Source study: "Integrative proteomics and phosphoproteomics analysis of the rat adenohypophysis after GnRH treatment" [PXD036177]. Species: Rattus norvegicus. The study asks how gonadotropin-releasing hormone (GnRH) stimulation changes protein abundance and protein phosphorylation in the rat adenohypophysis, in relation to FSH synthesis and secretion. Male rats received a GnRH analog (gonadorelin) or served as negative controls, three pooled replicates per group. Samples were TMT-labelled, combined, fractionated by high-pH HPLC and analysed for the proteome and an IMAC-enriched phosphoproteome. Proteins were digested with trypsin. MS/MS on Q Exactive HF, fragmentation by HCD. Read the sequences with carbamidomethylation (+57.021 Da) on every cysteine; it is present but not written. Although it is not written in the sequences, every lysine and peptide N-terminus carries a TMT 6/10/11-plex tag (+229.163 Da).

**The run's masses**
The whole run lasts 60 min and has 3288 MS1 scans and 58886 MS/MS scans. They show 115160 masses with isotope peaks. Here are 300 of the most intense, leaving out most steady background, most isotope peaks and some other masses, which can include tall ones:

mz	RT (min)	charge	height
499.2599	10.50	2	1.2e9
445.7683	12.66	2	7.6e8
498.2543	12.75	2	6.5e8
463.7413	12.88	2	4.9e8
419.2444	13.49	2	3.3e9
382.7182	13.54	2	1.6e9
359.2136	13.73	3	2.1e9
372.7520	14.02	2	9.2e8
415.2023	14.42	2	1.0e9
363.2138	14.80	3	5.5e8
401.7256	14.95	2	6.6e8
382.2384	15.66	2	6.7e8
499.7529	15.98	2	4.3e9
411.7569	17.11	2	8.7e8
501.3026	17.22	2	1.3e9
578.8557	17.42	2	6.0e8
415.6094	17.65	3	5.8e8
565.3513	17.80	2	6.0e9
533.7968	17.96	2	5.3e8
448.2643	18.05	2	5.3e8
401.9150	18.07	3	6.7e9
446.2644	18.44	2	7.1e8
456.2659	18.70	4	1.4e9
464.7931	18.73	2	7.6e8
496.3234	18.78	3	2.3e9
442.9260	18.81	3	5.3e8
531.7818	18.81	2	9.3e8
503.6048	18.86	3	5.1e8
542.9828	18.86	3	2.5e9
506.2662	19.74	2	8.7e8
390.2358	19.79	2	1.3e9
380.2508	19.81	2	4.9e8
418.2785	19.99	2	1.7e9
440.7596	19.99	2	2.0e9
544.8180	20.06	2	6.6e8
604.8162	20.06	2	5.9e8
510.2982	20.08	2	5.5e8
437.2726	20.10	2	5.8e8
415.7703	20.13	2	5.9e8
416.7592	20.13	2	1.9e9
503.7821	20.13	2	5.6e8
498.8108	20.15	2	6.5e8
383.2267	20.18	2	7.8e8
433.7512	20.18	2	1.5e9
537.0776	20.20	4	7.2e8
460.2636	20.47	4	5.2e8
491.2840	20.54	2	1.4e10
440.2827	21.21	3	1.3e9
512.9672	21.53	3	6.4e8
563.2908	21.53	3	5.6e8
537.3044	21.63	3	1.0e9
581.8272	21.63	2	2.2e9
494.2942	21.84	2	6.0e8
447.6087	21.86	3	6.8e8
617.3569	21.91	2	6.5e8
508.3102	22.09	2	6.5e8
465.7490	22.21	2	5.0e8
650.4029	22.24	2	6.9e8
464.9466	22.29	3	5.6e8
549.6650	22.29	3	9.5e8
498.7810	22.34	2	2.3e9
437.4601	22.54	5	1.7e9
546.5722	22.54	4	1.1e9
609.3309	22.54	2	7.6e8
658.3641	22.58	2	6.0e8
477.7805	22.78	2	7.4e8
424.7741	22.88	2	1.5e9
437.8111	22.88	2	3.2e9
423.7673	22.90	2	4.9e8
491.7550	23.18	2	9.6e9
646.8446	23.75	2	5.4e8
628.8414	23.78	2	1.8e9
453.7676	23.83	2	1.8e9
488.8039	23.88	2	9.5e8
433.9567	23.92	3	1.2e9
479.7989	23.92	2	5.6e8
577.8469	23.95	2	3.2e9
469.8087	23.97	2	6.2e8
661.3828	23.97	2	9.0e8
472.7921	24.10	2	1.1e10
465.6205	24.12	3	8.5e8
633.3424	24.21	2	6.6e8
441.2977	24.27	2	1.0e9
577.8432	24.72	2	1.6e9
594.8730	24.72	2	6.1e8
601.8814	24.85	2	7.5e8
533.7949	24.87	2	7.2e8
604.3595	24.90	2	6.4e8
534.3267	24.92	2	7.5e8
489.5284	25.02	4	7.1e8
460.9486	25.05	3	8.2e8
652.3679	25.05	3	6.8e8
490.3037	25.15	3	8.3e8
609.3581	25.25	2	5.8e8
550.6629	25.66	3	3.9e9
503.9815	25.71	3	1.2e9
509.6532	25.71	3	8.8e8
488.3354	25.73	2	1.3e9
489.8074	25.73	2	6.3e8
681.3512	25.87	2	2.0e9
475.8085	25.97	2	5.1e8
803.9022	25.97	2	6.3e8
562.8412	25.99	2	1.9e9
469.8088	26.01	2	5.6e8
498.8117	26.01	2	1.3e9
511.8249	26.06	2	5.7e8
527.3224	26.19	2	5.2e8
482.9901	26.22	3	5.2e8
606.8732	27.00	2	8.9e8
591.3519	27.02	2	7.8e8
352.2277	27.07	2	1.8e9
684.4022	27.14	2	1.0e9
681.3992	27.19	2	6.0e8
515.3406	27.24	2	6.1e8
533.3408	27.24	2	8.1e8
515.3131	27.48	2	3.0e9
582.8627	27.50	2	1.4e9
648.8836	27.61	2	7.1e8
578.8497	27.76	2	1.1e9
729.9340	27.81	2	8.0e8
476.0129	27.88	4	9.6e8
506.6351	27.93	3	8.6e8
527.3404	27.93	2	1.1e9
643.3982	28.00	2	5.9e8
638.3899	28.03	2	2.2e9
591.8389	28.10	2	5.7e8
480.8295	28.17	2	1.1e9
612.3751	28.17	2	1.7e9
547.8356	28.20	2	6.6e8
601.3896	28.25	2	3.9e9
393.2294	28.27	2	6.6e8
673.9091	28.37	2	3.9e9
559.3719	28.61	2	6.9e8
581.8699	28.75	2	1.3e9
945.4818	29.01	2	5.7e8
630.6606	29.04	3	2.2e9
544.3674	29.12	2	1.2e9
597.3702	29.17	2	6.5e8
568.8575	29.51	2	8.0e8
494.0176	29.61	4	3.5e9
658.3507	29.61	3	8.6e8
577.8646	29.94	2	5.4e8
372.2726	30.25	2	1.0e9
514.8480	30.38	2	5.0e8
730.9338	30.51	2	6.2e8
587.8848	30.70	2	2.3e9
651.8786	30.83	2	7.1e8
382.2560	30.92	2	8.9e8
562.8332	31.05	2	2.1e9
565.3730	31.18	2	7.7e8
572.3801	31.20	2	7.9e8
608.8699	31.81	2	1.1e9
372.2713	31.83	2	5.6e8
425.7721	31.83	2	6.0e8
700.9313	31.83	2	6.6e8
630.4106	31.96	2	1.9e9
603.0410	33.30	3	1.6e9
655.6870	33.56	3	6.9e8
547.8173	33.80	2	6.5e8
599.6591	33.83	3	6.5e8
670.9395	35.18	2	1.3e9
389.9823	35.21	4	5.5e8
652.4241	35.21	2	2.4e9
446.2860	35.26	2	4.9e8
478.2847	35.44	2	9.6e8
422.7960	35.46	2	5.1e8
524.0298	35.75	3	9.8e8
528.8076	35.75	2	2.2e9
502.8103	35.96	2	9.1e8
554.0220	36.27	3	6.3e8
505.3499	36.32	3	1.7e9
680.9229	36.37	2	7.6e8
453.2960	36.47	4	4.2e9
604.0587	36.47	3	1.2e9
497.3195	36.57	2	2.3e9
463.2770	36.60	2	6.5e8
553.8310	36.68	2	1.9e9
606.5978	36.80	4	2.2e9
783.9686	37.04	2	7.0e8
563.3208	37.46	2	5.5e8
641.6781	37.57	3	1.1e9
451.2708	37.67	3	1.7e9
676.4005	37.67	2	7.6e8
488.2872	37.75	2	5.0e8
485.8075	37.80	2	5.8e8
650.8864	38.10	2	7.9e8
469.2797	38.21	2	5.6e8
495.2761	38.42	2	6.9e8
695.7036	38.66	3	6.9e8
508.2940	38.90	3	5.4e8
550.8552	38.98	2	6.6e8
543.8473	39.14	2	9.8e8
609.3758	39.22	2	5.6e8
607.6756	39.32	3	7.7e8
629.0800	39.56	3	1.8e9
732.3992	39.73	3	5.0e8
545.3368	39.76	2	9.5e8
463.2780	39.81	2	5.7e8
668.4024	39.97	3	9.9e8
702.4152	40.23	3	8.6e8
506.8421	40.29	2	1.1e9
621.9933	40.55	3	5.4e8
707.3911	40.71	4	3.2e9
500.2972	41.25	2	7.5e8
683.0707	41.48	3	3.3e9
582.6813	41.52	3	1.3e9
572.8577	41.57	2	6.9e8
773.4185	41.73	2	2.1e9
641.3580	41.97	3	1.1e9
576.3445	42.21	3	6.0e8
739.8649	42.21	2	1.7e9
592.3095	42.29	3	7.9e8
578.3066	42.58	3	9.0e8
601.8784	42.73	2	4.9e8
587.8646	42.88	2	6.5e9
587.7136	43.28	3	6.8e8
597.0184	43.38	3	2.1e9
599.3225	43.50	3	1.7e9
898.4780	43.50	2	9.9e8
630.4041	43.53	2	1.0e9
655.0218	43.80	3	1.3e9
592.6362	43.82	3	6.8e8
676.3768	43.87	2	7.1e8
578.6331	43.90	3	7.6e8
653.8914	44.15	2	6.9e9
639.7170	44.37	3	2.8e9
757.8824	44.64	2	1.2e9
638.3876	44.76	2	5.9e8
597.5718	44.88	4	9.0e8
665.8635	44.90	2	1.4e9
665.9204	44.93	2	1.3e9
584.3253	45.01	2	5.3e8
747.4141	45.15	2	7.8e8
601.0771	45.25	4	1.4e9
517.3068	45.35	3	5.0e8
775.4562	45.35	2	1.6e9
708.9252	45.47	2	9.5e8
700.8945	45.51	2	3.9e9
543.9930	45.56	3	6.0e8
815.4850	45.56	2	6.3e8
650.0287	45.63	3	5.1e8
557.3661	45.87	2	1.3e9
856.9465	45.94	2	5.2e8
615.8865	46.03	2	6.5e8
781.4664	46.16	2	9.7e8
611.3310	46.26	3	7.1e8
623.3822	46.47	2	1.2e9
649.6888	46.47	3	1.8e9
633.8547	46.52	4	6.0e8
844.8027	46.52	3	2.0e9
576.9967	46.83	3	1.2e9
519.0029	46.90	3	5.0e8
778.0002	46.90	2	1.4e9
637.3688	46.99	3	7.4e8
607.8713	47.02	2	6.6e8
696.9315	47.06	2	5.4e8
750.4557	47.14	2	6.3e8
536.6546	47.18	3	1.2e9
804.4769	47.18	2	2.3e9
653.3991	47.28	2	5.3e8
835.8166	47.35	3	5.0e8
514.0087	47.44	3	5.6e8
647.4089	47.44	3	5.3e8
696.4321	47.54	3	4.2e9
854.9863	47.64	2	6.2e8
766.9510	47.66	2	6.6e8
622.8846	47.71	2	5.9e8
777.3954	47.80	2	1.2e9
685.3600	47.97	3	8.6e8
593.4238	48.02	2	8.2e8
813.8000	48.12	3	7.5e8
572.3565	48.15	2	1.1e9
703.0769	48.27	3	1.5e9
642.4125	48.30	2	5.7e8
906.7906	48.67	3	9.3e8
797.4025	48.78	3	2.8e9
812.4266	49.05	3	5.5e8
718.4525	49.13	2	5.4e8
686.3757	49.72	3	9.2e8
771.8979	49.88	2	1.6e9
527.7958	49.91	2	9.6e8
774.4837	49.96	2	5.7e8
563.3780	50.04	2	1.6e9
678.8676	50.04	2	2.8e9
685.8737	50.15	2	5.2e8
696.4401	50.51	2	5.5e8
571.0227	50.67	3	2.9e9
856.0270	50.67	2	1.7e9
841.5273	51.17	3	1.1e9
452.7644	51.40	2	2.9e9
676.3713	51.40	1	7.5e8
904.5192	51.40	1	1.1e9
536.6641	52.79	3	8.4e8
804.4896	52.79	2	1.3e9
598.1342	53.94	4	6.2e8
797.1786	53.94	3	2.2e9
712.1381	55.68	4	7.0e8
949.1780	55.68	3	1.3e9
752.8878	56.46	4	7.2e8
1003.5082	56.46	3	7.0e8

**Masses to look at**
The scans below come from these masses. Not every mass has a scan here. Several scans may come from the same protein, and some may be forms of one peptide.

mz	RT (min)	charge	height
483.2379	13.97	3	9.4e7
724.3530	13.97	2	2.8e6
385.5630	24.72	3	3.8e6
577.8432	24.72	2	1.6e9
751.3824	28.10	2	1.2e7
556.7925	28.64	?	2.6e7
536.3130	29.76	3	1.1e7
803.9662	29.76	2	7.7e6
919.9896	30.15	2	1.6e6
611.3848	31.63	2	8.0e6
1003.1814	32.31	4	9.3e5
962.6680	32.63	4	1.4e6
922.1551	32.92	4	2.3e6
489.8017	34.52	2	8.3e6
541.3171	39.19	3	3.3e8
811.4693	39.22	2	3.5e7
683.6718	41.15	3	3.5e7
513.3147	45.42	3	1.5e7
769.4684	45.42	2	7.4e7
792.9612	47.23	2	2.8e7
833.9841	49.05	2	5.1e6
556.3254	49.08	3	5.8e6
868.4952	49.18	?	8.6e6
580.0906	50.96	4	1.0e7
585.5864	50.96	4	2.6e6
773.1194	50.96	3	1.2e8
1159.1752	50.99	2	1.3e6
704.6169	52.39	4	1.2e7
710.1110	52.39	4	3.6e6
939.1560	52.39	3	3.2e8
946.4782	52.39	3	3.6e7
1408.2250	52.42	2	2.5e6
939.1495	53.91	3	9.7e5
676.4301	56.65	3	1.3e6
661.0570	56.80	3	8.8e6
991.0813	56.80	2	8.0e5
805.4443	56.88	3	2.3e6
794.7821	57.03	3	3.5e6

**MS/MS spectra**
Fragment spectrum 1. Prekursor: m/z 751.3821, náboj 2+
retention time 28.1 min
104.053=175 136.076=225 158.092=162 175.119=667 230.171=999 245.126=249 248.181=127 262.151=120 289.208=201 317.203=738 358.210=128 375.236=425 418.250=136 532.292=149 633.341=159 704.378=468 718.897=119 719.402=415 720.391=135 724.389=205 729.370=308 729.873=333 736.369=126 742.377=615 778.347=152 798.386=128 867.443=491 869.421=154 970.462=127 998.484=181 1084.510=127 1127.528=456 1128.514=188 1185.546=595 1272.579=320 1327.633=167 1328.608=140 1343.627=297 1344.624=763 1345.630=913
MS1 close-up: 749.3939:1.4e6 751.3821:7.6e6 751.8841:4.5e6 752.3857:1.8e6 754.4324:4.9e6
Peak assignments:
175.119 → y1 +R
262.151 → y2 +S
375.236 → y3 +L
798.386 → y6 +YME
869.421 → y7 +A
970.462 → y8 +T
1084.510 → y9 +N
317.203 → b1 +S
418.250 → b2 +T
532.292 → b3 +N
633.341 → b4 +T
704.378 → b5 +A
867.443 → b6 +Y
998.484 → b7 +M
1127.528 → b8 +E
1327.633 → b10 +LS
158.092 → y1-NH3
245.126 → y2-NH3
358.210 → y3-NH3
289.208 → a1
742.377 → precursor-H2O²⁺
104.053 → immonium M
136.076 → immonium Y
230.171 → cleaved tag
Shortlist: {"STNTAYMELSR": 0.99}

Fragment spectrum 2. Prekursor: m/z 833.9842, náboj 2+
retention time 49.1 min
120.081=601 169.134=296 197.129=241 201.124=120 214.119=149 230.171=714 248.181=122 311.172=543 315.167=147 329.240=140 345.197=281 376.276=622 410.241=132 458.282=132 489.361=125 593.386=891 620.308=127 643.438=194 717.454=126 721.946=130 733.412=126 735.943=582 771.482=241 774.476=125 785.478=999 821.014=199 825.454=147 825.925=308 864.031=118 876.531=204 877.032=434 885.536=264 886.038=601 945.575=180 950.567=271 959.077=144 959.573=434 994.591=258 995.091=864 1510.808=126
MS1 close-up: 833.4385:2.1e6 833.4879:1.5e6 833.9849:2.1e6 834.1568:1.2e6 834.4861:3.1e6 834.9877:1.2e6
Peak assignments:
376.276 → y1 +K
643.438 → y4 +PLG
345.197 → b1 +D
733.412 → b4 +FQL
825.454 → precursor-NH3²⁺
120.081 → immonium F
230.171 → cleaved tag
Shortlist: {"DFQLFGSPLGK": 0.90}

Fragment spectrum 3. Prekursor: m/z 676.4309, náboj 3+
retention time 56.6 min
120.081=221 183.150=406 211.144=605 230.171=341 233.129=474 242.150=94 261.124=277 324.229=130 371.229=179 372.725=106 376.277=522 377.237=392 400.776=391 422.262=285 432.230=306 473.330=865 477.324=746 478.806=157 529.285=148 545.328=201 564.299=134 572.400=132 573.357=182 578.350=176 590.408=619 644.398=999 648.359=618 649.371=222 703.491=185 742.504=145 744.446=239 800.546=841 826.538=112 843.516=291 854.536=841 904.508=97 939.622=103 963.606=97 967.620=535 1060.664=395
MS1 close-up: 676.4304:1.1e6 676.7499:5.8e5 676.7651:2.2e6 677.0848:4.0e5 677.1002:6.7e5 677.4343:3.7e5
Peak assignments:
376.277 → y1 +K
477.324 → y2 +T
590.408 → y3 +I
703.491 → y4 +L
800.546 → y5 +P
400.776 → y5²⁺
963.606 → y6 +Y
1060.664 → y7 +P
377.237 → b1 +F
573.357 → b3 +PV
644.398 → b4 +A
854.536 → b6 +PL
967.620 → b7 +I
572.400 → y3-H2O
826.538 → a6
939.622 → a7
183.150 → internal PL-CO
211.144 → internal PL
233.129 → internal PY-CO
261.124 → internal PY
324.229 → internal PLI
120.081 → immonium F
230.171 → cleaved tag
Shortlist: {"FPVAPLIPYPLITK": 0.99}

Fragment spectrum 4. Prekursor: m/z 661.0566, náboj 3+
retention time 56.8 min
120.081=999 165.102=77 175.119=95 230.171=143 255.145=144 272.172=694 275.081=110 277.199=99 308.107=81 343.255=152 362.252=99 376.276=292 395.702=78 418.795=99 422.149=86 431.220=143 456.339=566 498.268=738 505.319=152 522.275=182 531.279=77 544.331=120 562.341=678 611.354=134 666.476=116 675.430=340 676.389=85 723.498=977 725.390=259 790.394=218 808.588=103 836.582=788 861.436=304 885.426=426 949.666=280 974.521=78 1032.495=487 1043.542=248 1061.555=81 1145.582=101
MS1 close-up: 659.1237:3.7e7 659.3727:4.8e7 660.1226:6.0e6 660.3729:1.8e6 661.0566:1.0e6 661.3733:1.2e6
Peak assignments:
175.119 → y1 +R
272.172 → y2 +P
498.268 → y4 +PE
611.354 → y5 +L
725.390 → y6 +N
885.426 → y7 +C
1032.495 → y8 +F
1145.582 → y9 +L
343.255 → b1 +I
456.339 → b2 +I
666.476 → b4 +PI
723.498 → b5 +G
836.582 → b6 +L
949.666 → b7 +L
255.145 → y2-NH3
808.588 → a6
275.081 → internal CN
308.107 → internal FC
422.149 → internal FCN
120.081 → immonium F
230.171 → cleaved tag
Shortlist: {"IIPIGLLFCNLPEPR": 0.99}

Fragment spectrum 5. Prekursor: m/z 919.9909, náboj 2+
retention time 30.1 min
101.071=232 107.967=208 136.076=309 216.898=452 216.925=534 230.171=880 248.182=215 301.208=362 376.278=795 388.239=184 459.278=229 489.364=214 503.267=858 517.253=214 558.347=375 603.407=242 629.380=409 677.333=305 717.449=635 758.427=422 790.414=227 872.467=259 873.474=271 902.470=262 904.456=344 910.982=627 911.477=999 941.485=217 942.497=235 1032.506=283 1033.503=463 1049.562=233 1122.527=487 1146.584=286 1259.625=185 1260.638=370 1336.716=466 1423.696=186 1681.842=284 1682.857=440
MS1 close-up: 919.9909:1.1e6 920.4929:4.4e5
Peak assignments:
376.278 → y1 +K
489.364 → y2 +L
603.407 → y3 +N
717.449 → y4 +N
1049.562 → y6 +NW[Dioxidation]
1336.716 → y9 +SSI
301.208 → b1 +A
388.239 → b2 +S
503.267 → b3 +D
677.333 → b5 +SS
790.414 → b6 +I
904.456 → b7 +N
1122.527 → b8 +W[Dioxidation]
910.982 → precursor-H2O²⁺
911.477 → precursor-NH3²⁺
230.171 → cleaved tag
Shortlist: {"ASDSSINW[Dioxidation]NNLK": 0.90}

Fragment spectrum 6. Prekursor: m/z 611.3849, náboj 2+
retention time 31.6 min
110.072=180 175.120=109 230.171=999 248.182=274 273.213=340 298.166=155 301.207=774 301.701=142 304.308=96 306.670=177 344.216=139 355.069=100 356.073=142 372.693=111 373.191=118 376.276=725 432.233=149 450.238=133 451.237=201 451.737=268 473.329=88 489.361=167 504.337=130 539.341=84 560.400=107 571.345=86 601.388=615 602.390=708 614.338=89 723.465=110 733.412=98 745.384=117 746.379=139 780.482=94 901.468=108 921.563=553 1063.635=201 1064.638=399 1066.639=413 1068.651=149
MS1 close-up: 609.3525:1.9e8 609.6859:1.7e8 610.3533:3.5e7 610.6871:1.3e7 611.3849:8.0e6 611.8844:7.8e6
Peak assignments:
376.276 → y1 +K
489.361 → y2 +L
560.400 → y3 +A
723.465 → y4 +Y
921.563 → y6 +PT
301.207 → b1 +A
733.412 → b5
273.213 → a1
230.171 → cleaved tag
Shortlist: {"APTYALK": 0.98}

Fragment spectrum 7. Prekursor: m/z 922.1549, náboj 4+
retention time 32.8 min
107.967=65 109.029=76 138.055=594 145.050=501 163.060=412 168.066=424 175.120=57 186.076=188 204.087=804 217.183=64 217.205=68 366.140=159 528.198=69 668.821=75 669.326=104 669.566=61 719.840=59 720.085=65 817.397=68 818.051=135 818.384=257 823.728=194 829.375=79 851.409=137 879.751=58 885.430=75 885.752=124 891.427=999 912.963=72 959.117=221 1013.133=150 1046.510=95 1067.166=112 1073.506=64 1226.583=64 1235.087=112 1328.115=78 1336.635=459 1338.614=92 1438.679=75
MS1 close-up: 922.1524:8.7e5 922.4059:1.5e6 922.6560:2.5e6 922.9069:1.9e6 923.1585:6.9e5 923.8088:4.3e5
Peak assignments:
175.120 → y1 +R
817.397 → y6
1046.510 → y8 +TQ
829.375 → b4
1073.506 → b6 +PF
818.384 → b11-NH3²⁺
138.055 → HexNAc fragment oxonium
168.066 → HexNAc-2H2O oxonium
186.076 → HexNAc-H2O oxonium
204.087 → HexNAc oxonium
366.140 → HexHexNAc oxonium
528.198 → Hex2HexNAc oxonium
668.821 → Y1⁴⁺
823.728 → Y0³⁺
891.427 → Y1³⁺
959.117 → Y2³⁺
1013.133 → Y3³⁺
1067.166 → Y4³⁺
1235.087 → Y0²⁺
1336.635 → Y1²⁺
Shortlist: {"YEFCPFHN[Glycan:HexNAc2Hex5]VTQHEQTFR": 0.90}

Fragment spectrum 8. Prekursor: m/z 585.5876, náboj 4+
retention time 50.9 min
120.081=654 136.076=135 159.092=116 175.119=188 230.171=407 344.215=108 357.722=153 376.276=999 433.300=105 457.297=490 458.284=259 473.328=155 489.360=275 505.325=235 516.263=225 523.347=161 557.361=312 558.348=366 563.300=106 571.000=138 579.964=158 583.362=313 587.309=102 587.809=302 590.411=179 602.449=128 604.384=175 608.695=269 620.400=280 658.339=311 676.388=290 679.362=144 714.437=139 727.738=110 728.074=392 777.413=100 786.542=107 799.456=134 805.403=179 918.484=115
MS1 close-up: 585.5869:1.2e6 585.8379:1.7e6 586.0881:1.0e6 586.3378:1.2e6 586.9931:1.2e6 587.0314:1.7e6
Peak assignments:
376.276 → y1 +K
489.360 → y2 +L
602.449 → y3 +I
583.362 → y7²⁺
608.695 → y11³⁺
344.215 → b1 +N
516.263 → b3 +GD
587.809 → b7²⁺
159.092 → immonium W
230.171 → cleaved tag
Shortlist: {"NGDGKEDLIWEILK and a sodium ion in place of a proton (+21.982 Da), position not fixed by the fragments": 0.40}

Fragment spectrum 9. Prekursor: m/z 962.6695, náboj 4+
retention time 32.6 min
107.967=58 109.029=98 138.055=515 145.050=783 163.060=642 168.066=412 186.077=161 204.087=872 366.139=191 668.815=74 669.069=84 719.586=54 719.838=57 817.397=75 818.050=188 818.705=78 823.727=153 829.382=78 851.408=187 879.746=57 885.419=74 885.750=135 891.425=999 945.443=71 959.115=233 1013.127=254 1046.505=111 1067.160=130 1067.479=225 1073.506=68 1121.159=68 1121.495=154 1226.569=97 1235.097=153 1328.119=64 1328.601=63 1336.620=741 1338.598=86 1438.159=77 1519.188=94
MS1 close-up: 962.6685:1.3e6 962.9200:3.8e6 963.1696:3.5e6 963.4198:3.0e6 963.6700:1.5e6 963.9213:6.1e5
Peak assignments:
817.397 → y6
945.443 → y7 +Q
1046.505 → y8 +T
829.382 → b4
1073.506 → b6 +PF
138.055 → HexNAc fragment oxonium
168.066 → HexNAc-2H2O oxonium
186.077 → HexNAc-H2O oxonium
204.087 → HexNAc oxonium
366.139 → HexHexNAc oxonium
668.815 → Y1⁴⁺
719.586 → Y2⁴⁺
823.727 → Y0³⁺
891.425 → Y1³⁺
959.115 → Y2³⁺
1013.127 → Y3³⁺
1067.160 → Y4³⁺
1121.159 → Y5³⁺
1235.097 → Y0²⁺
1336.620 → Y1²⁺
1438.159 → Y2²⁺
1519.188 → Y3²⁺
669.069 → Y1⁴⁺ iso1
719.838 → Y2⁴⁺ iso1
1121.495 → Y5³⁺ iso1
Shortlist: {"YEFCPFHN[Glycan:HexNAc2Hex6]VTQHEQTFR": 0.90}

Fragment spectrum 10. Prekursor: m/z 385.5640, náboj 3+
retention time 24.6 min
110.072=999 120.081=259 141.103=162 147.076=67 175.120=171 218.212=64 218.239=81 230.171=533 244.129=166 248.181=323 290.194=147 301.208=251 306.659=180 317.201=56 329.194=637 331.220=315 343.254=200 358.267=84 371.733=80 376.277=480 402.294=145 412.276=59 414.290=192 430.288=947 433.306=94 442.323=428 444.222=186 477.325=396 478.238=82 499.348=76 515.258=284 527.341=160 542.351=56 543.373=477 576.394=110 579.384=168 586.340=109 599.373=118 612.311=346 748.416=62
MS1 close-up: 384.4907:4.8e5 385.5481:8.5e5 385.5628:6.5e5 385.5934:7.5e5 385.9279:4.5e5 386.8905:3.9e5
Peak assignments:
175.120 → y1 +R
329.194 → y3 +GP
444.222 → y4 +D
515.258 → y5 +A
612.311 → y6 +P
306.659 → y6²⁺
331.220 → b1 +T
430.288 → b2 +V
543.373 → b3 +L
412.276 → b2-H2O
402.294 → a2
230.171 → cleaved tag
Shortlist: {"TVLPADGPR": 0.99}

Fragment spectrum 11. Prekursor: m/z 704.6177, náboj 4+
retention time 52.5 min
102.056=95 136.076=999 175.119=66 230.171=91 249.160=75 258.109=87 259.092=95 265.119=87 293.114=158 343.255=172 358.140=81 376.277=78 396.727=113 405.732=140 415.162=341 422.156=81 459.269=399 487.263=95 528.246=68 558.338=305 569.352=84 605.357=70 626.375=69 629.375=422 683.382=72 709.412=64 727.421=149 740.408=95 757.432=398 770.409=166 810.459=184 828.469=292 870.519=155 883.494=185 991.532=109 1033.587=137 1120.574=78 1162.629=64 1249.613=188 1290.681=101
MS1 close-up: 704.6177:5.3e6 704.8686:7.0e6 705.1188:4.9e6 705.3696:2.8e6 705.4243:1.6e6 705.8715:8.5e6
Peak assignments:
175.119 → y1 +R
459.269 → y4 +GNI
558.338 → y5 +V
629.375 → y6 +A
757.432 → y7 +Q
870.519 → y8 +L
1033.587 → y9 +Y
1162.629 → y10 +E
1290.681 → y12 +GA
343.255 → b1 +L
569.352 → b3 +PE
626.375 → b4 +G
727.421 → b5 +T
828.469 → b6 +T
991.532 → b7 +Y
1120.574 → b8 +E
1249.613 → b9 +E
740.408 → y7-NH3
709.412 → b5-H2O
810.459 → b6-H2O
258.109 → internal GAE
259.092 → internal EE
265.119 → internal TY
293.114 → internal YE
422.156 → internal YEE
102.056 → immonium E
136.076 → immonium Y
230.171 → cleaved tag
Shortlist: {"LPEGTTYEEYLGAEYLQAVGNIR": 0.99}

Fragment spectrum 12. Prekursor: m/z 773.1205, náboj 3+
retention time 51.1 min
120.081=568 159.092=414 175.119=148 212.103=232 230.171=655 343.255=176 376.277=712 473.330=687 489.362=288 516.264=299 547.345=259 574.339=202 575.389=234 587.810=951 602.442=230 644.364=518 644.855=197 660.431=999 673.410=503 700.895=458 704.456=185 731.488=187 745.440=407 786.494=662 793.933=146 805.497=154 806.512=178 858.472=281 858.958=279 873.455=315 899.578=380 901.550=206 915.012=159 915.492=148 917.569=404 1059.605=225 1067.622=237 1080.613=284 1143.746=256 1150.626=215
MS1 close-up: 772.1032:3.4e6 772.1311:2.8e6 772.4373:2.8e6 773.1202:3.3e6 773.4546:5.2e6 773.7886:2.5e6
Peak assignments:
376.277 → y1 +K
489.362 → y2 +L
602.442 → y3 +I
731.488 → y4 +E
917.569 → y5 +W
1143.746 → y7 +LI
901.550 → y11²⁺
516.264 → b3 +NGD
587.810 → b7²⁺
700.895 → b9²⁺ +LI
793.933 → b10²⁺ +W
159.092 → immonium W
230.171 → cleaved tag
Shortlist: {"NGDGKEDLIWEILK": 0.99}

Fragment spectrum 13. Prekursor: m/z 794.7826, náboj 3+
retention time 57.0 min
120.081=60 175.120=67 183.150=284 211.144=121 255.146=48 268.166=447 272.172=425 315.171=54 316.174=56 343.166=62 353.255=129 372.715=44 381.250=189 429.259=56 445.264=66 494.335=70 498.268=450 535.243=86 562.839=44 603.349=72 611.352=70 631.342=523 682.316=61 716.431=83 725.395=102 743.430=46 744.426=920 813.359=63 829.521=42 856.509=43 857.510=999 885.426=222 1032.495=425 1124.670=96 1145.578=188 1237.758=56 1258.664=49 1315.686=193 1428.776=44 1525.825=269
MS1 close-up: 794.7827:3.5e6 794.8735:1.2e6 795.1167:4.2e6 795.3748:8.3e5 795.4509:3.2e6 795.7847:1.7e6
Relative to scan 4, the neutral mass is about 401.18 Da heavier. Recurring here: scan 4's y1, y2, y4, y5, y6, y7, y8 and y9. Moved by the same mass: scan 4's b1 to 744.426 (b5 here), b2 to 857.510 (b6 here), b5 to 1124.670 (b9 here), b6 to 1237.758 (b10 here).
Peak assignments:
175.120 → y1 +R
272.172 → y2 +P
498.268 → y4 +PE
611.352 → y5 +L
725.395 → y6 +N
885.426 → y7 +C
1032.495 → y8 +F
1145.578 → y9 +L
1258.664 → y10 +L
1315.686 → y11 +G
1428.776 → y12 +I
1525.825 → y13 +P
445.264 → b3 +SAG
631.342 → b4 +W
744.426 → b5 +I
857.510 → b6 +I
1124.670 → b9 +PIG
1237.758 → b10 +L
255.146 → y2-NH3
603.349 → a4
716.431 → a5
829.521 → a6
183.150 → internal IP-CO
211.144 → internal IP
268.166 → internal PIG
381.250 → internal IPIG
494.335 → internal PIGLL
120.081 → immonium F
Shortlist: {"SAGWIIPIGLLFCNLPEPR": 0.99}

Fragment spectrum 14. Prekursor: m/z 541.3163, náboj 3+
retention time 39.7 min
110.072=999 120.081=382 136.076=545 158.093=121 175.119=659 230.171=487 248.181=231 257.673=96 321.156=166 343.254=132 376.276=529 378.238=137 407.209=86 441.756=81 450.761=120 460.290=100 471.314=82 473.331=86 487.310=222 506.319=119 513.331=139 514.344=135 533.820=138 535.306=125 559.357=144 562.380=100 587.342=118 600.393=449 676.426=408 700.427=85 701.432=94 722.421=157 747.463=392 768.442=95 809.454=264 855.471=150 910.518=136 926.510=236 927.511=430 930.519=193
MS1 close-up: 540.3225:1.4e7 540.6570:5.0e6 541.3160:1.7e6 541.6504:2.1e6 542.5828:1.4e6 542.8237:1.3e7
Peak assignments:
175.119 → y1 +R
460.290 → y4 +TAI
559.357 → y5 +V
722.421 → y6 +Y
809.454 → y7 +S
343.254 → b1 +L
506.319 → b2 +Y
676.426 → b4 +LG
450.761 → b6²⁺ +HS
158.093 → y1-NH3
441.756 → b6-H2O²⁺
535.306 → precursor-H2O³⁺
110.072 → immonium H
136.076 → immonium Y
230.171 → cleaved tag
Shortlist: {"LYLGHSYVTAIR": 0.99}

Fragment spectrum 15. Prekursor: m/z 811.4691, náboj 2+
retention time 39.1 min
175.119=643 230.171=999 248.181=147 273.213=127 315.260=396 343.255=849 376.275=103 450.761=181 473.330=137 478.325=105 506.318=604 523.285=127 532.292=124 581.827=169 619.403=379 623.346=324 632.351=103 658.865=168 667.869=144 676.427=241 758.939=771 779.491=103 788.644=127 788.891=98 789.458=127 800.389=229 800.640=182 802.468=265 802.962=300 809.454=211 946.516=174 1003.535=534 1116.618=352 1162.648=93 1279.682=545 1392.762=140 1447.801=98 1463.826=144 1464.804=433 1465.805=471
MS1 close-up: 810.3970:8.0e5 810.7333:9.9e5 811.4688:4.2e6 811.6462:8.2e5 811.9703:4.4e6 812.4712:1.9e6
The same neutral mass as scan 14, in a different charge state. Shared peaks include scan 14's b1, b2, b4, b6²⁺, y1 and y7.
Peak assignments:
175.119 → y1 +R
809.454 → y7
946.516 → y8 +H
1003.535 → y9 +G
1116.618 → y10 +L
1279.682 → y11 +Y
343.255 → b1 +L
506.318 → b2 +Y
619.403 → b3 +L
676.427 → b4 +G
450.761 → b6²⁺ +HS
532.292 → b7²⁺ +Y
1162.648 → b8 +V
581.827 → b8²⁺
632.351 → b9²⁺ +T
667.869 → b10²⁺ +A
523.285 → b7-H2O²⁺
623.346 → b9-H2O²⁺
658.865 → b10-H2O²⁺
315.260 → a1
478.325 → a2
802.468 → precursor-H2O²⁺
802.962 → precursor-NH3²⁺
230.171 → cleaved tag
Shortlist: {"LYLGHSYVTAIR": 0.99}

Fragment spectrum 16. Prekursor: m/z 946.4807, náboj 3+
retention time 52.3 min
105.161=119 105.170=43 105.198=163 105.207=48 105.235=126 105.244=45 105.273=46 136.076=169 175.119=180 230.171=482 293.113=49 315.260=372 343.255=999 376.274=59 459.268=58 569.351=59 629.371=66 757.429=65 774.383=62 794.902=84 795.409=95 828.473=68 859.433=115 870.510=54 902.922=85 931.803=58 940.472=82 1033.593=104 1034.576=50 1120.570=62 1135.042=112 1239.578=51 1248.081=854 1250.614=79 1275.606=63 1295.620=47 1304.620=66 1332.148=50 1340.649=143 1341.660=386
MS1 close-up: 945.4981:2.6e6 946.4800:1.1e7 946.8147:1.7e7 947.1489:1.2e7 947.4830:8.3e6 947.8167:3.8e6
Peak assignments:
175.119 → y1 +R
459.268 → y4 +GNI
629.371 → y6 +AV
757.429 → y7 +Q
870.510 → y8 +L
1033.593 → y9 +Y
859.433 → y15²⁺
1135.042 → y20²⁺
1248.081 → y22²⁺ +PE
343.255 → b1 +L
569.351 → b3 +PE
828.473 → b6 +GTT
1120.570 → b8 +YE
1239.578 → y22-NH3²⁺
315.260 → a1
940.472 → precursor-H2O³⁺
293.113 → internal YE
136.076 → immonium Y
230.171 → cleaved tag
Shortlist: {"LPEGTTYEEYLGAEYLQAVGNIR with a sodium ion in place of a proton (+21.982 Da) (unlocalised)": 0.40}

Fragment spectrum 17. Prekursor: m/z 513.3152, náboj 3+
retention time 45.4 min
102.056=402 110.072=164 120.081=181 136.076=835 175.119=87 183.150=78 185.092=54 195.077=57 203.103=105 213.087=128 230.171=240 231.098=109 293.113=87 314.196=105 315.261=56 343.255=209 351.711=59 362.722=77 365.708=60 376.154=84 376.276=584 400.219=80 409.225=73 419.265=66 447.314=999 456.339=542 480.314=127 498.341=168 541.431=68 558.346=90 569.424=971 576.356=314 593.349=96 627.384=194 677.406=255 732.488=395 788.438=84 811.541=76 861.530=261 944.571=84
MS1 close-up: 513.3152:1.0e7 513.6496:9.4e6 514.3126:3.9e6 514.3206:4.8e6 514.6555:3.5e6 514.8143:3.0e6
Peak assignments:
376.276 → y1 +K
447.314 → y2 +A
576.356 → y3 +E
677.406 → y4 +T
343.255 → b1 +L
456.339 → b2 +L
569.424 → b3 +I
732.488 → b4 +Y
861.530 → b5 +E
558.346 → y3-H2O
788.438 → y5-H2O
944.571 → b6-H2O
315.261 → a1
541.431 → a3
203.103 → internal ET-CO
213.087 → internal ET-H2O
231.098 → internal ET
293.113 → internal YE
102.056 → immonium E
136.076 → immonium Y
230.171 → cleaved tag
Shortlist: {"LLIYETEAK": 0.99}

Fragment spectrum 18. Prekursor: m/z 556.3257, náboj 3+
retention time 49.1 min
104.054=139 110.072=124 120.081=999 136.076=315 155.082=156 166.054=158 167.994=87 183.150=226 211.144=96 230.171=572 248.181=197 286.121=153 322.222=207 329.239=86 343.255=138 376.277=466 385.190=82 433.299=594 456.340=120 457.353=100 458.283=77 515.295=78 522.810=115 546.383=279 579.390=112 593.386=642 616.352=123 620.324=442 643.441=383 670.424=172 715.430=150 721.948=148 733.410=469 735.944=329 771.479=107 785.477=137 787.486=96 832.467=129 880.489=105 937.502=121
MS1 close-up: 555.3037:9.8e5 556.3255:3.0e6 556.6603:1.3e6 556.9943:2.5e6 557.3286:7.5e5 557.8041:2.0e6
The same neutral mass as scan 2, at another charge and at about the same time. Shared peaks include that scan's b4, y1 and y4.
Peak assignments:
376.277 → y1 +K
433.299 → y2 +G
546.383 → y3 +L
643.441 → y4 +P
322.222 → y4²⁺
787.486 → y6 +GS
620.324 → b3 +DFQ
733.410 → b4 +L
937.502 → b6 +FG
183.150 → internal PL-CO
211.144 → internal PL
120.081 → immonium F
230.171 → cleaved tag
Shortlist: {"DFQLFGSPLGK": 0.99}

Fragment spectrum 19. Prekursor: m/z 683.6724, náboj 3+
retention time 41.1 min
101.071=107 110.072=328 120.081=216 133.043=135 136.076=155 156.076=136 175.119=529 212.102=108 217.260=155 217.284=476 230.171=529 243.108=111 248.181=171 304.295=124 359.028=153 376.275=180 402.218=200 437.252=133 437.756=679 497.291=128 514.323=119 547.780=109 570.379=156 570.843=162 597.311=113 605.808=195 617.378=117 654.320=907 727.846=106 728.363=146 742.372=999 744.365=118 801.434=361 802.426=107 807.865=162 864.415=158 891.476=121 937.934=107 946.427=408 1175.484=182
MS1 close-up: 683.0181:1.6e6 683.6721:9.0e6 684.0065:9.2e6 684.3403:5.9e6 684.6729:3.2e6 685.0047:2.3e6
Peak assignments:
175.119 → y1 +R
742.372 → y5
1175.484 → y9
402.218 → b2 +GD
437.756 → b4²⁺ +KD
654.320 → b8²⁺
727.846 → b9²⁺ +F
807.865 → b10²⁺ +C
864.415 → b11²⁺ +L
937.934 → b12²⁺ +F
120.081 → immonium F
133.043 → immonium C(cam)
230.171 → cleaved tag
Shortlist: {"GDKDCTGN[Deamidated]FCLFR": 0.98}

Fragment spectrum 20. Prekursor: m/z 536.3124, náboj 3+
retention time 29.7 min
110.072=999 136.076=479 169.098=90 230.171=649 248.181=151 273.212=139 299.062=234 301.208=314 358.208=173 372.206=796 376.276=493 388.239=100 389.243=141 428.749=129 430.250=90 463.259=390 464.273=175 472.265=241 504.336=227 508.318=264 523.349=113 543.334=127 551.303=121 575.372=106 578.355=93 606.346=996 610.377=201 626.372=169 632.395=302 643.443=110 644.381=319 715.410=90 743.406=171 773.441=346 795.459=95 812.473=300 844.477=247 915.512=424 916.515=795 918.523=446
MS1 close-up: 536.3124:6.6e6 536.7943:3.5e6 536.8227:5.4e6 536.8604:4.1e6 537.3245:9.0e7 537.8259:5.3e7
Peak assignments:
376.276 → y1 +K
504.336 → y2 +Q
575.372 → y3 +A
632.395 → y4 +G
795.459 → y5 +Y
301.208 → b1 +A
430.250 → b2 +E
543.334 → b3 +I
644.381 → b4 +T
812.473 → b6 +PA
626.372 → b4-H2O
273.212 → a1
136.076 → immonium Y
230.171 → cleaved tag
Shortlist: {"AEITPAYGAQK": 0.99}

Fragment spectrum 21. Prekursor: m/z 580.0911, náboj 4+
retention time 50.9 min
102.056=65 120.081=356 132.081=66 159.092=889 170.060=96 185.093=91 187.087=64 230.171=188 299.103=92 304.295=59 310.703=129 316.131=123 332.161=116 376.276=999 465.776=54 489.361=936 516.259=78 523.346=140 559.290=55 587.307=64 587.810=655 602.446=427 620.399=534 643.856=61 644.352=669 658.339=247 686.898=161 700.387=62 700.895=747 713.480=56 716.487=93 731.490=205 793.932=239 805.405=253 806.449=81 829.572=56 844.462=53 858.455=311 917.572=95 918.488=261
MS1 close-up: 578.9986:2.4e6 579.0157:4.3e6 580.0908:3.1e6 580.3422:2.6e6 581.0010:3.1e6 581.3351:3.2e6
Same neutral mass as scan 12, at another charge and at about the same time. Shared peaks include that scan's b7²⁺, b9²⁺, b10²⁺, y1, y2, y3, y4 and y5.
Peak assignments:
376.276 → y1 +K
489.361 → y2 +L
602.446 → y3 +I
731.490 → y4 +E
917.572 → y5 +W
516.259 → b3 +NGD
465.776 → b5²⁺ +GK
587.810 → b7²⁺ +ED
644.352 → b8²⁺ +L
700.895 → b9²⁺ +I
793.932 → b10²⁺ +W
858.455 → b11²⁺ +E
713.480 → y4-H2O
316.131 → internal WE
102.056 → immonium E
159.092 → immonium W
230.171 → cleaved tag
Shortlist: {"NGDGKEDLIWEILK": 0.99}

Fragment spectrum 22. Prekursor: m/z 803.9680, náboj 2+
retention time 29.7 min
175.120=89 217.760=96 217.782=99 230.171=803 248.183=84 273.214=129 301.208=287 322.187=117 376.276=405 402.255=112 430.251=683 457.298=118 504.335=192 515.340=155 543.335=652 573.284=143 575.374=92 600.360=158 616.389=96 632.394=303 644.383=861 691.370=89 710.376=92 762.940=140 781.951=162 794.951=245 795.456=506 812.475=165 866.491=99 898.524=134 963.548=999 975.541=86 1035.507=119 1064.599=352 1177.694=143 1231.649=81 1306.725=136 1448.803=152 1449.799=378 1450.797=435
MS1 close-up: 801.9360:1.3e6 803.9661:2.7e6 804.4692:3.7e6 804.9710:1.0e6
The same neutral mass as scan 20, at another charge and at about the same time. Shared peaks include that scan's b3, b4, b6, y1, y2, y3, y4 and y5.
Peak assignments:
376.276 → y1 +K
504.335 → y2 +Q
575.374 → y3 +A
632.394 → y4 +G
795.456 → y5 +Y
866.491 → y6 +A
963.548 → y7 +P
1064.599 → y8 +T
1306.725 → y10 +EI
301.208 → b1 +A
430.251 → b2 +E
543.335 → b3 +I
644.383 → b4 +T
812.475 → b6 +PA
975.541 → b7 +Y
1231.649 → b10 +GAQ
273.214 → a1
402.255 → a2
515.340 → a3
616.389 → a4
230.171 → cleaved tag
Shortlist: {"AEITPAYGAQK": 0.99}

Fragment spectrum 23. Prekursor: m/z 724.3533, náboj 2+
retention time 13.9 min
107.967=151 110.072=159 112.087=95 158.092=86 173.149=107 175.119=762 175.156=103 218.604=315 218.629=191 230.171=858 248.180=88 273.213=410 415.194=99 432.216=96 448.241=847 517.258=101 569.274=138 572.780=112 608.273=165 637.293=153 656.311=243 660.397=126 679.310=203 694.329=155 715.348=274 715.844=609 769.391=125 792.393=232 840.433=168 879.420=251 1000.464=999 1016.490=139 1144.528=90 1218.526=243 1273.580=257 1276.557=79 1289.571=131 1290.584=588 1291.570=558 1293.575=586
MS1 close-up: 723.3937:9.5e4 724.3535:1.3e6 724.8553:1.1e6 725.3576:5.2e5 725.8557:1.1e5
Peak assignments:
175.119 → y1 +R
432.216 → y3 +QE
569.274 → y4 +H
656.311 → y5 +S
769.391 → y6 +L
840.433 → y7 +A
1000.464 → y8 +C
448.241 → b1 +W[Dioxidation]
608.273 → b2 +C
679.310 → b3 +A
792.393 → b4 +L
879.420 → b5 +S
1016.490 → b6 +H
1144.528 → b7 +Q
572.780 → b7²⁺
1273.580 → b8 +E
637.293 → b8²⁺
158.092 → y1-NH3
415.194 → y3-NH3
715.348 → precursor-H2O²⁺
715.844 → precursor-NH3²⁺
110.072 → immonium H
112.087 → immonium R-NH3
230.171 → cleaved tag
Shortlist: {"W[Dioxidation]CALSHQER": 0.90}

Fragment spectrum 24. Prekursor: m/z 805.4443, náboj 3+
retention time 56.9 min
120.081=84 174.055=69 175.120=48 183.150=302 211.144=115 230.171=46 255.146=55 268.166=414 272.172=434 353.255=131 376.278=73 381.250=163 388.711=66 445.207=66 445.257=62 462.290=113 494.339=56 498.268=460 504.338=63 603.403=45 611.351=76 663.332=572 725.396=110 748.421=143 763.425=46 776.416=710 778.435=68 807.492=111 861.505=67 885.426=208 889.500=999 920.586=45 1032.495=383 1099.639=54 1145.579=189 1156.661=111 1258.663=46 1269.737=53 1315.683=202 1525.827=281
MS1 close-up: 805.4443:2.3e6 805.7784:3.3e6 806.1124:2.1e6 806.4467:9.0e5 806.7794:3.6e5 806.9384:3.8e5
Relative to scan 13, the neutral mass is about 31.99 Da heavier. The peaks in common include that scan's y5, y6, y7, y8, y9, y10, y11 and y13. Shifted by that mass: that scan's b4 to 663.332, b5 to 776.416, b6 to 889.500, b9 to 1156.661, b10 to 1269.737.
Peak assignments:
175.120 → y1 +R
272.172 → y2 +P
498.268 → y4 +PE
611.351 → y5 +L
725.396 → y6 +N
885.426 → y7 +C
1032.495 → y8 +F
1145.579 → y9 +L
1258.663 → y10 +L
1315.683 → y11 +G
1525.827 → y13 +PI
445.257 → b3 +SAG
663.332 → b4 +W[Dioxidation]
776.416 → b5 +I
889.500 → b6 +I
1099.639 → b8 +PI
1156.661 → b9 +G
1269.737 → b10 +L
255.146 → y2-NH3
748.421 → a5
861.505 → a6
183.150 → internal IP-CO
211.144 → internal IP
268.166 → internal PIG
381.250 → internal IPIG
120.081 → immonium F
230.171 → cleaved tag
Shortlist: {"SAGW[Dioxidation]IIPIGLLFCNLPEPR": 0.90}

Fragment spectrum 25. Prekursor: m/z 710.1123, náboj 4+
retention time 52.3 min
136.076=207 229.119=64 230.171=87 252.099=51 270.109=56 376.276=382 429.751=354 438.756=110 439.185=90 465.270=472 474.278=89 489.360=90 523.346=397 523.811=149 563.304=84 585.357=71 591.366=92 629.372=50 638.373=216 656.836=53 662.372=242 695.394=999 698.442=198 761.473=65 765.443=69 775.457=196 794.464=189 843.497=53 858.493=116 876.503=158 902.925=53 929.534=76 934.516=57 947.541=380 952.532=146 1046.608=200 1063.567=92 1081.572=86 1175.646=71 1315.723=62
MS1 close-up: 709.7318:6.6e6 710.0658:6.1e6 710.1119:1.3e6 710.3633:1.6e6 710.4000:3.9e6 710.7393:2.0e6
Peak assignments:
629.372 → y6
656.836 → y12²⁺
136.076 → immonium Y
230.171 → cleaved tag
Shortlist: {"LPEGTTYEEYLGAEYLQAVGNIR with a sodium ion in place of a proton (+21.982 Da) (unlocalised)": 0.40, "RNCFAGGGCVQFCESIIYLK": 0.15}
The evidence is split between these peptides.

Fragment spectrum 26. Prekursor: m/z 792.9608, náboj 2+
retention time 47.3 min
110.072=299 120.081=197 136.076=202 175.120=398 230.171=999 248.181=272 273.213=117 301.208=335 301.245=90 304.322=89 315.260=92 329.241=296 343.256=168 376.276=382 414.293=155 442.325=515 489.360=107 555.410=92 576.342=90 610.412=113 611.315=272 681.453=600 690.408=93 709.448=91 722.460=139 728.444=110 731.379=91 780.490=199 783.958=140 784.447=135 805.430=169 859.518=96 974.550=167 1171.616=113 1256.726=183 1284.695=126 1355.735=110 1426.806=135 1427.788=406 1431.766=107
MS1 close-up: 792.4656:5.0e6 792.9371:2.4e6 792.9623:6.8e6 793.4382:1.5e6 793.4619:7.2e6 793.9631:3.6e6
Peak assignments:
376.276 → y1 +K
489.360 → y2 +L
709.448 → y4 +GY
780.490 → y5 +A
1171.616 → y8 +FED
1284.695 → y9 +L
301.208 → b1 +A
414.293 → b2 +L
690.408 → b4 +FE
805.430 → b5 +D
273.213 → a1
783.958 → precursor-H2O²⁺
784.447 → precursor-NH3²⁺
120.081 → immonium F
136.076 → immonium Y
230.171 → cleaved tag
Shortlist: {"ALFEDAGYLK": 0.99}

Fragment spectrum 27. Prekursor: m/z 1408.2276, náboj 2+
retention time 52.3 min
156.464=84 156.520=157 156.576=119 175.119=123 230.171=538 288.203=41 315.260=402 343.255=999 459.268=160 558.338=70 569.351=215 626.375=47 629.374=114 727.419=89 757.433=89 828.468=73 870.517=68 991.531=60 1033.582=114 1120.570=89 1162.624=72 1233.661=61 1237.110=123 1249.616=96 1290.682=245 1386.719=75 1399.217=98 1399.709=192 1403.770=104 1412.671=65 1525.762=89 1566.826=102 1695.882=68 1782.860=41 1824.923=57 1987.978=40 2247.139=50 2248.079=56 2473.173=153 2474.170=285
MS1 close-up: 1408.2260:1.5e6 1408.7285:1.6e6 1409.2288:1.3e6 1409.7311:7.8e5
Same neutral mass as scan 11, in a different charge state and at about the same time. Recurring here: scan 11's y4, y5, y6, y7, y8, y9, y10 and y12.
Peak assignments:
175.119 → y1 +R
288.203 → y2 +I
459.268 → y4 +GN
558.338 → y5 +V
629.374 → y6 +A
757.433 → y7 +Q
870.517 → y8 +L
1033.582 → y9 +Y
1162.624 → y10 +E
1233.661 → y11 +A
1290.682 → y12 +G
1403.770 → y13 +L
1566.826 → y14 +Y
1695.882 → y15 +E
1824.923 → y16 +E
1987.978 → y17 +Y
2473.173 → y22
1237.110 → y22²⁺
343.255 → b1 +L
569.351 → b3 +PE
626.375 → b4 +G
727.419 → b5 +T
828.468 → b6 +T
991.531 → b7 +Y
1120.570 → b8 +E
1249.616 → b9 +E
1412.671 → b10 +Y
1525.762 → b11 +L
1782.860 → b14 +GAE
315.260 → a1
1399.217 → precursor-H2O²⁺
1399.709 → precursor-NH3²⁺
230.171 → cleaved tag
2474.170 → y22 iso1
Shortlist: {"LPEGTTYEEYLGAEYLQAVGNIR": 0.99}

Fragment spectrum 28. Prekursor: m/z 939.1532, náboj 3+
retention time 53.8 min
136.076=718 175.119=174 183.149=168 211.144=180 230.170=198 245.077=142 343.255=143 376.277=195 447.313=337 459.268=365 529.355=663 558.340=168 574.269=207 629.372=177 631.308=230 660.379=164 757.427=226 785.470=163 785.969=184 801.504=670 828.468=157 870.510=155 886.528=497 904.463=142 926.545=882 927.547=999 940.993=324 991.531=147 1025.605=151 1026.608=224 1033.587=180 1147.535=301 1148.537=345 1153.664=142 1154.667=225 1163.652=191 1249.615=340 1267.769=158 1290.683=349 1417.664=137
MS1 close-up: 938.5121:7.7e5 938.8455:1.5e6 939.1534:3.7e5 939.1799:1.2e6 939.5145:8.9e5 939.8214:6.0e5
The same neutral mass as scan 27, at another charge. The peaks in common include scan 27's y1, y4, y5, y6, y7, y8, y9 and y12.
Peak assignments:
175.119 → y1 +R
459.268 → y4 +GNI
558.340 → y5 +V
629.372 → y6 +A
757.427 → y7 +Q
870.510 → y8 +L
1033.587 → y9 +Y
1290.683 → y12 +GAE
343.255 → b1 +L
828.468 → b6
991.531 → b7 +Y
1249.615 → b9 +EE
136.076 → immonium Y
230.170 → cleaved tag
Shortlist: {"LPEGTTYEEYLGAEYLQAVGNIR": 0.99}
Likely co-fragmented peptide: TSIEDQDELSSLLQVPLVAGTVNR [z=3] - b4 660.379, y9 926.545, y10 1025.605, b8 1147.535, y11 1153.664

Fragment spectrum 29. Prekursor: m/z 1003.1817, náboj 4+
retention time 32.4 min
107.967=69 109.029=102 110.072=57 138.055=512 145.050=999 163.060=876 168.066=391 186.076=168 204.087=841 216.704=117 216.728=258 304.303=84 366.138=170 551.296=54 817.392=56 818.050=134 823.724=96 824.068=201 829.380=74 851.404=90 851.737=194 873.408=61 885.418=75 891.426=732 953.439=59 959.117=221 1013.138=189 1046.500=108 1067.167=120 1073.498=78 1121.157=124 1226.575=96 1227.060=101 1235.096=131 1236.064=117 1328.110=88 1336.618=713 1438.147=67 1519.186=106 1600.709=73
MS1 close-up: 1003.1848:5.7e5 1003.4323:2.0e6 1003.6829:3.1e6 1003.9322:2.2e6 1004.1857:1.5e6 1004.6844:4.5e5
Peak assignments:
551.296 → y4
817.392 → y6 +HE
1046.500 → y8 +TQ
829.380 → b4
1073.498 → b6 +PF
138.055 → HexNAc fragment oxonium
168.066 → HexNAc-2H2O oxonium
186.076 → HexNAc-H2O oxonium
204.087 → HexNAc oxonium
366.138 → HexHexNAc oxonium
823.724 → Y0³⁺
891.426 → Y1³⁺
959.117 → Y2³⁺
1013.138 → Y3³⁺
1067.167 → Y4³⁺
1121.157 → Y5³⁺
1235.096 → Y0²⁺
1336.618 → Y1²⁺
1438.147 → Y2²⁺
1519.186 → Y3²⁺
110.072 → immonium H
Shortlist: {"YEFCPFHN[Glycan:HexNAc2Hex7]VTQHEQTFR": 0.90}

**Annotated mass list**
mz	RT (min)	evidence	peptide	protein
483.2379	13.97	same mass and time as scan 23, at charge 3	W[Dioxidation]CALSHQER	Tf
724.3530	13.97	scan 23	W[Dioxidation]CALSHQER	Tf
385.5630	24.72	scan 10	TVLPADGPR	Tf
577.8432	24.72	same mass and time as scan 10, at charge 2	TVLPADGPR	Tf
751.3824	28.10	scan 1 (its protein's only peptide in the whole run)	STNTAYMELSR	Ig-like domain-containing protein (A0ABK0LGP7) (rests on one peptide)
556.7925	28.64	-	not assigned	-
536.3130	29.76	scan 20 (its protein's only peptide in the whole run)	AEITPAYGAQK	Ghitm (rests on one peptide)
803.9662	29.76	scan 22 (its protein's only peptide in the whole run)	AEITPAYGAQK	Ghitm (rests on one peptide)
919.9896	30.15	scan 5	ASDSSINW[Dioxidation]NNLK	Tf
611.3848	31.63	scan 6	APTYALK	Baiap3
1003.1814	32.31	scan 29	YEFCPFHN[Glycan:HexNAc2Hex7]VTQHEQTFR	Baiap3
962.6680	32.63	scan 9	YEFCPFHN[Glycan:HexNAc2Hex6]VTQHEQTFR	Baiap3
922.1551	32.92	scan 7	YEFCPFHN[Glycan:HexNAc2Hex5]VTQHEQTFR	Baiap3
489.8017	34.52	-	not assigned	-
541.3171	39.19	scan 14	LYLGHSYVTAIR	Tf
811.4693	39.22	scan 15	LYLGHSYVTAIR	Tf
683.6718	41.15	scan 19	GDKDCTGN[Deamidated]FCLFR	Tf
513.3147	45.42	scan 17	LLIYETEAK	Rbm25
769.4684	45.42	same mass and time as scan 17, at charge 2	LLIYETEAK	Rbm25
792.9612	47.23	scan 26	ALFEDAGYLK	Baiap3
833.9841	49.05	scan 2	DFQLFGSPLGK	Tf
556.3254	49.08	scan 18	DFQLFGSPLGK	Tf
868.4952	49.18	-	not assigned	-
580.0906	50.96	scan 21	NGDGKEDLIWEILK	Tf
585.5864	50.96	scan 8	NGDGKEDLIWEILK plus a sodium ion in place of a proton (+21.982 Da), site not determined (only a guess)	Tf, if the peptide is right
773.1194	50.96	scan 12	NGDGKEDLIWEILK	Tf
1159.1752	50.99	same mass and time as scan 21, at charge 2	NGDGKEDLIWEILK	Tf
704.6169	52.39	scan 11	LPEGTTYEEYLGAEYLQAVGNIR	Tf
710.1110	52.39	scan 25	LPEGTTYEEYLGAEYLQAVGNIR + a sodium ion in place of a proton (+21.982 Da) (site open) (only a guess)	Tf, if the peptide is right
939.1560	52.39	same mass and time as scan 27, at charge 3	LPEGTTYEEYLGAEYLQAVGNIR	Tf
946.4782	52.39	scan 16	LPEGTTYEEYLGAEYLQAVGNIR plus a sodium ion in place of a proton (+21.982 Da), site not determined (only a guess)	Tf, if the peptide is right
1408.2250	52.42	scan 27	LPEGTTYEEYLGAEYLQAVGNIR	Tf
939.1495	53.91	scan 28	LPEGTTYEEYLGAEYLQAVGNIR	Tf
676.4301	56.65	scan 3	FPVAPLIPYPLITK	Rbm25
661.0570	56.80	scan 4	IIPIGLLFCNLPEPR	Tf
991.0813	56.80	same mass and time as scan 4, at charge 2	IIPIGLLFCNLPEPR	Tf
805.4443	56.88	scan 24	SAGW[Dioxidation]IIPIGLLFCNLPEPR	Tf
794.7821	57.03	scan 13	SAGWIIPIGLLFCNLPEPR	Tf

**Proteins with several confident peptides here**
- Scans 2, 4, 5, 10, 11, 12, 13, 14, 15, 18, 19, 21, 23, 24, 27 and 28: 10 peptides of Serotransferrin (Tf, P12346). These scans cover residues 47-55, 144-162, 274-287, 300-310, 332-343, 362-370, 455-466, 630-642 and 660-682 of its 698 residues. Scans 8, 16 and 25 may belong here too.
- Scans 3 and 17: 2 peptides of RNA-binding protein 25 (Rbm25, A0A8I6GMR5). These scans cover residues 266-279 and 841-849 of its 855 residues.
- Scans 6, 7, 9, 26 and 29: 3 peptides of BAI1-associated protein 3 (Baiap3, A0ABK0LCH6). These scans cover residues 155-161, 1180-1196 and 1310-1319 of its 1405 residues.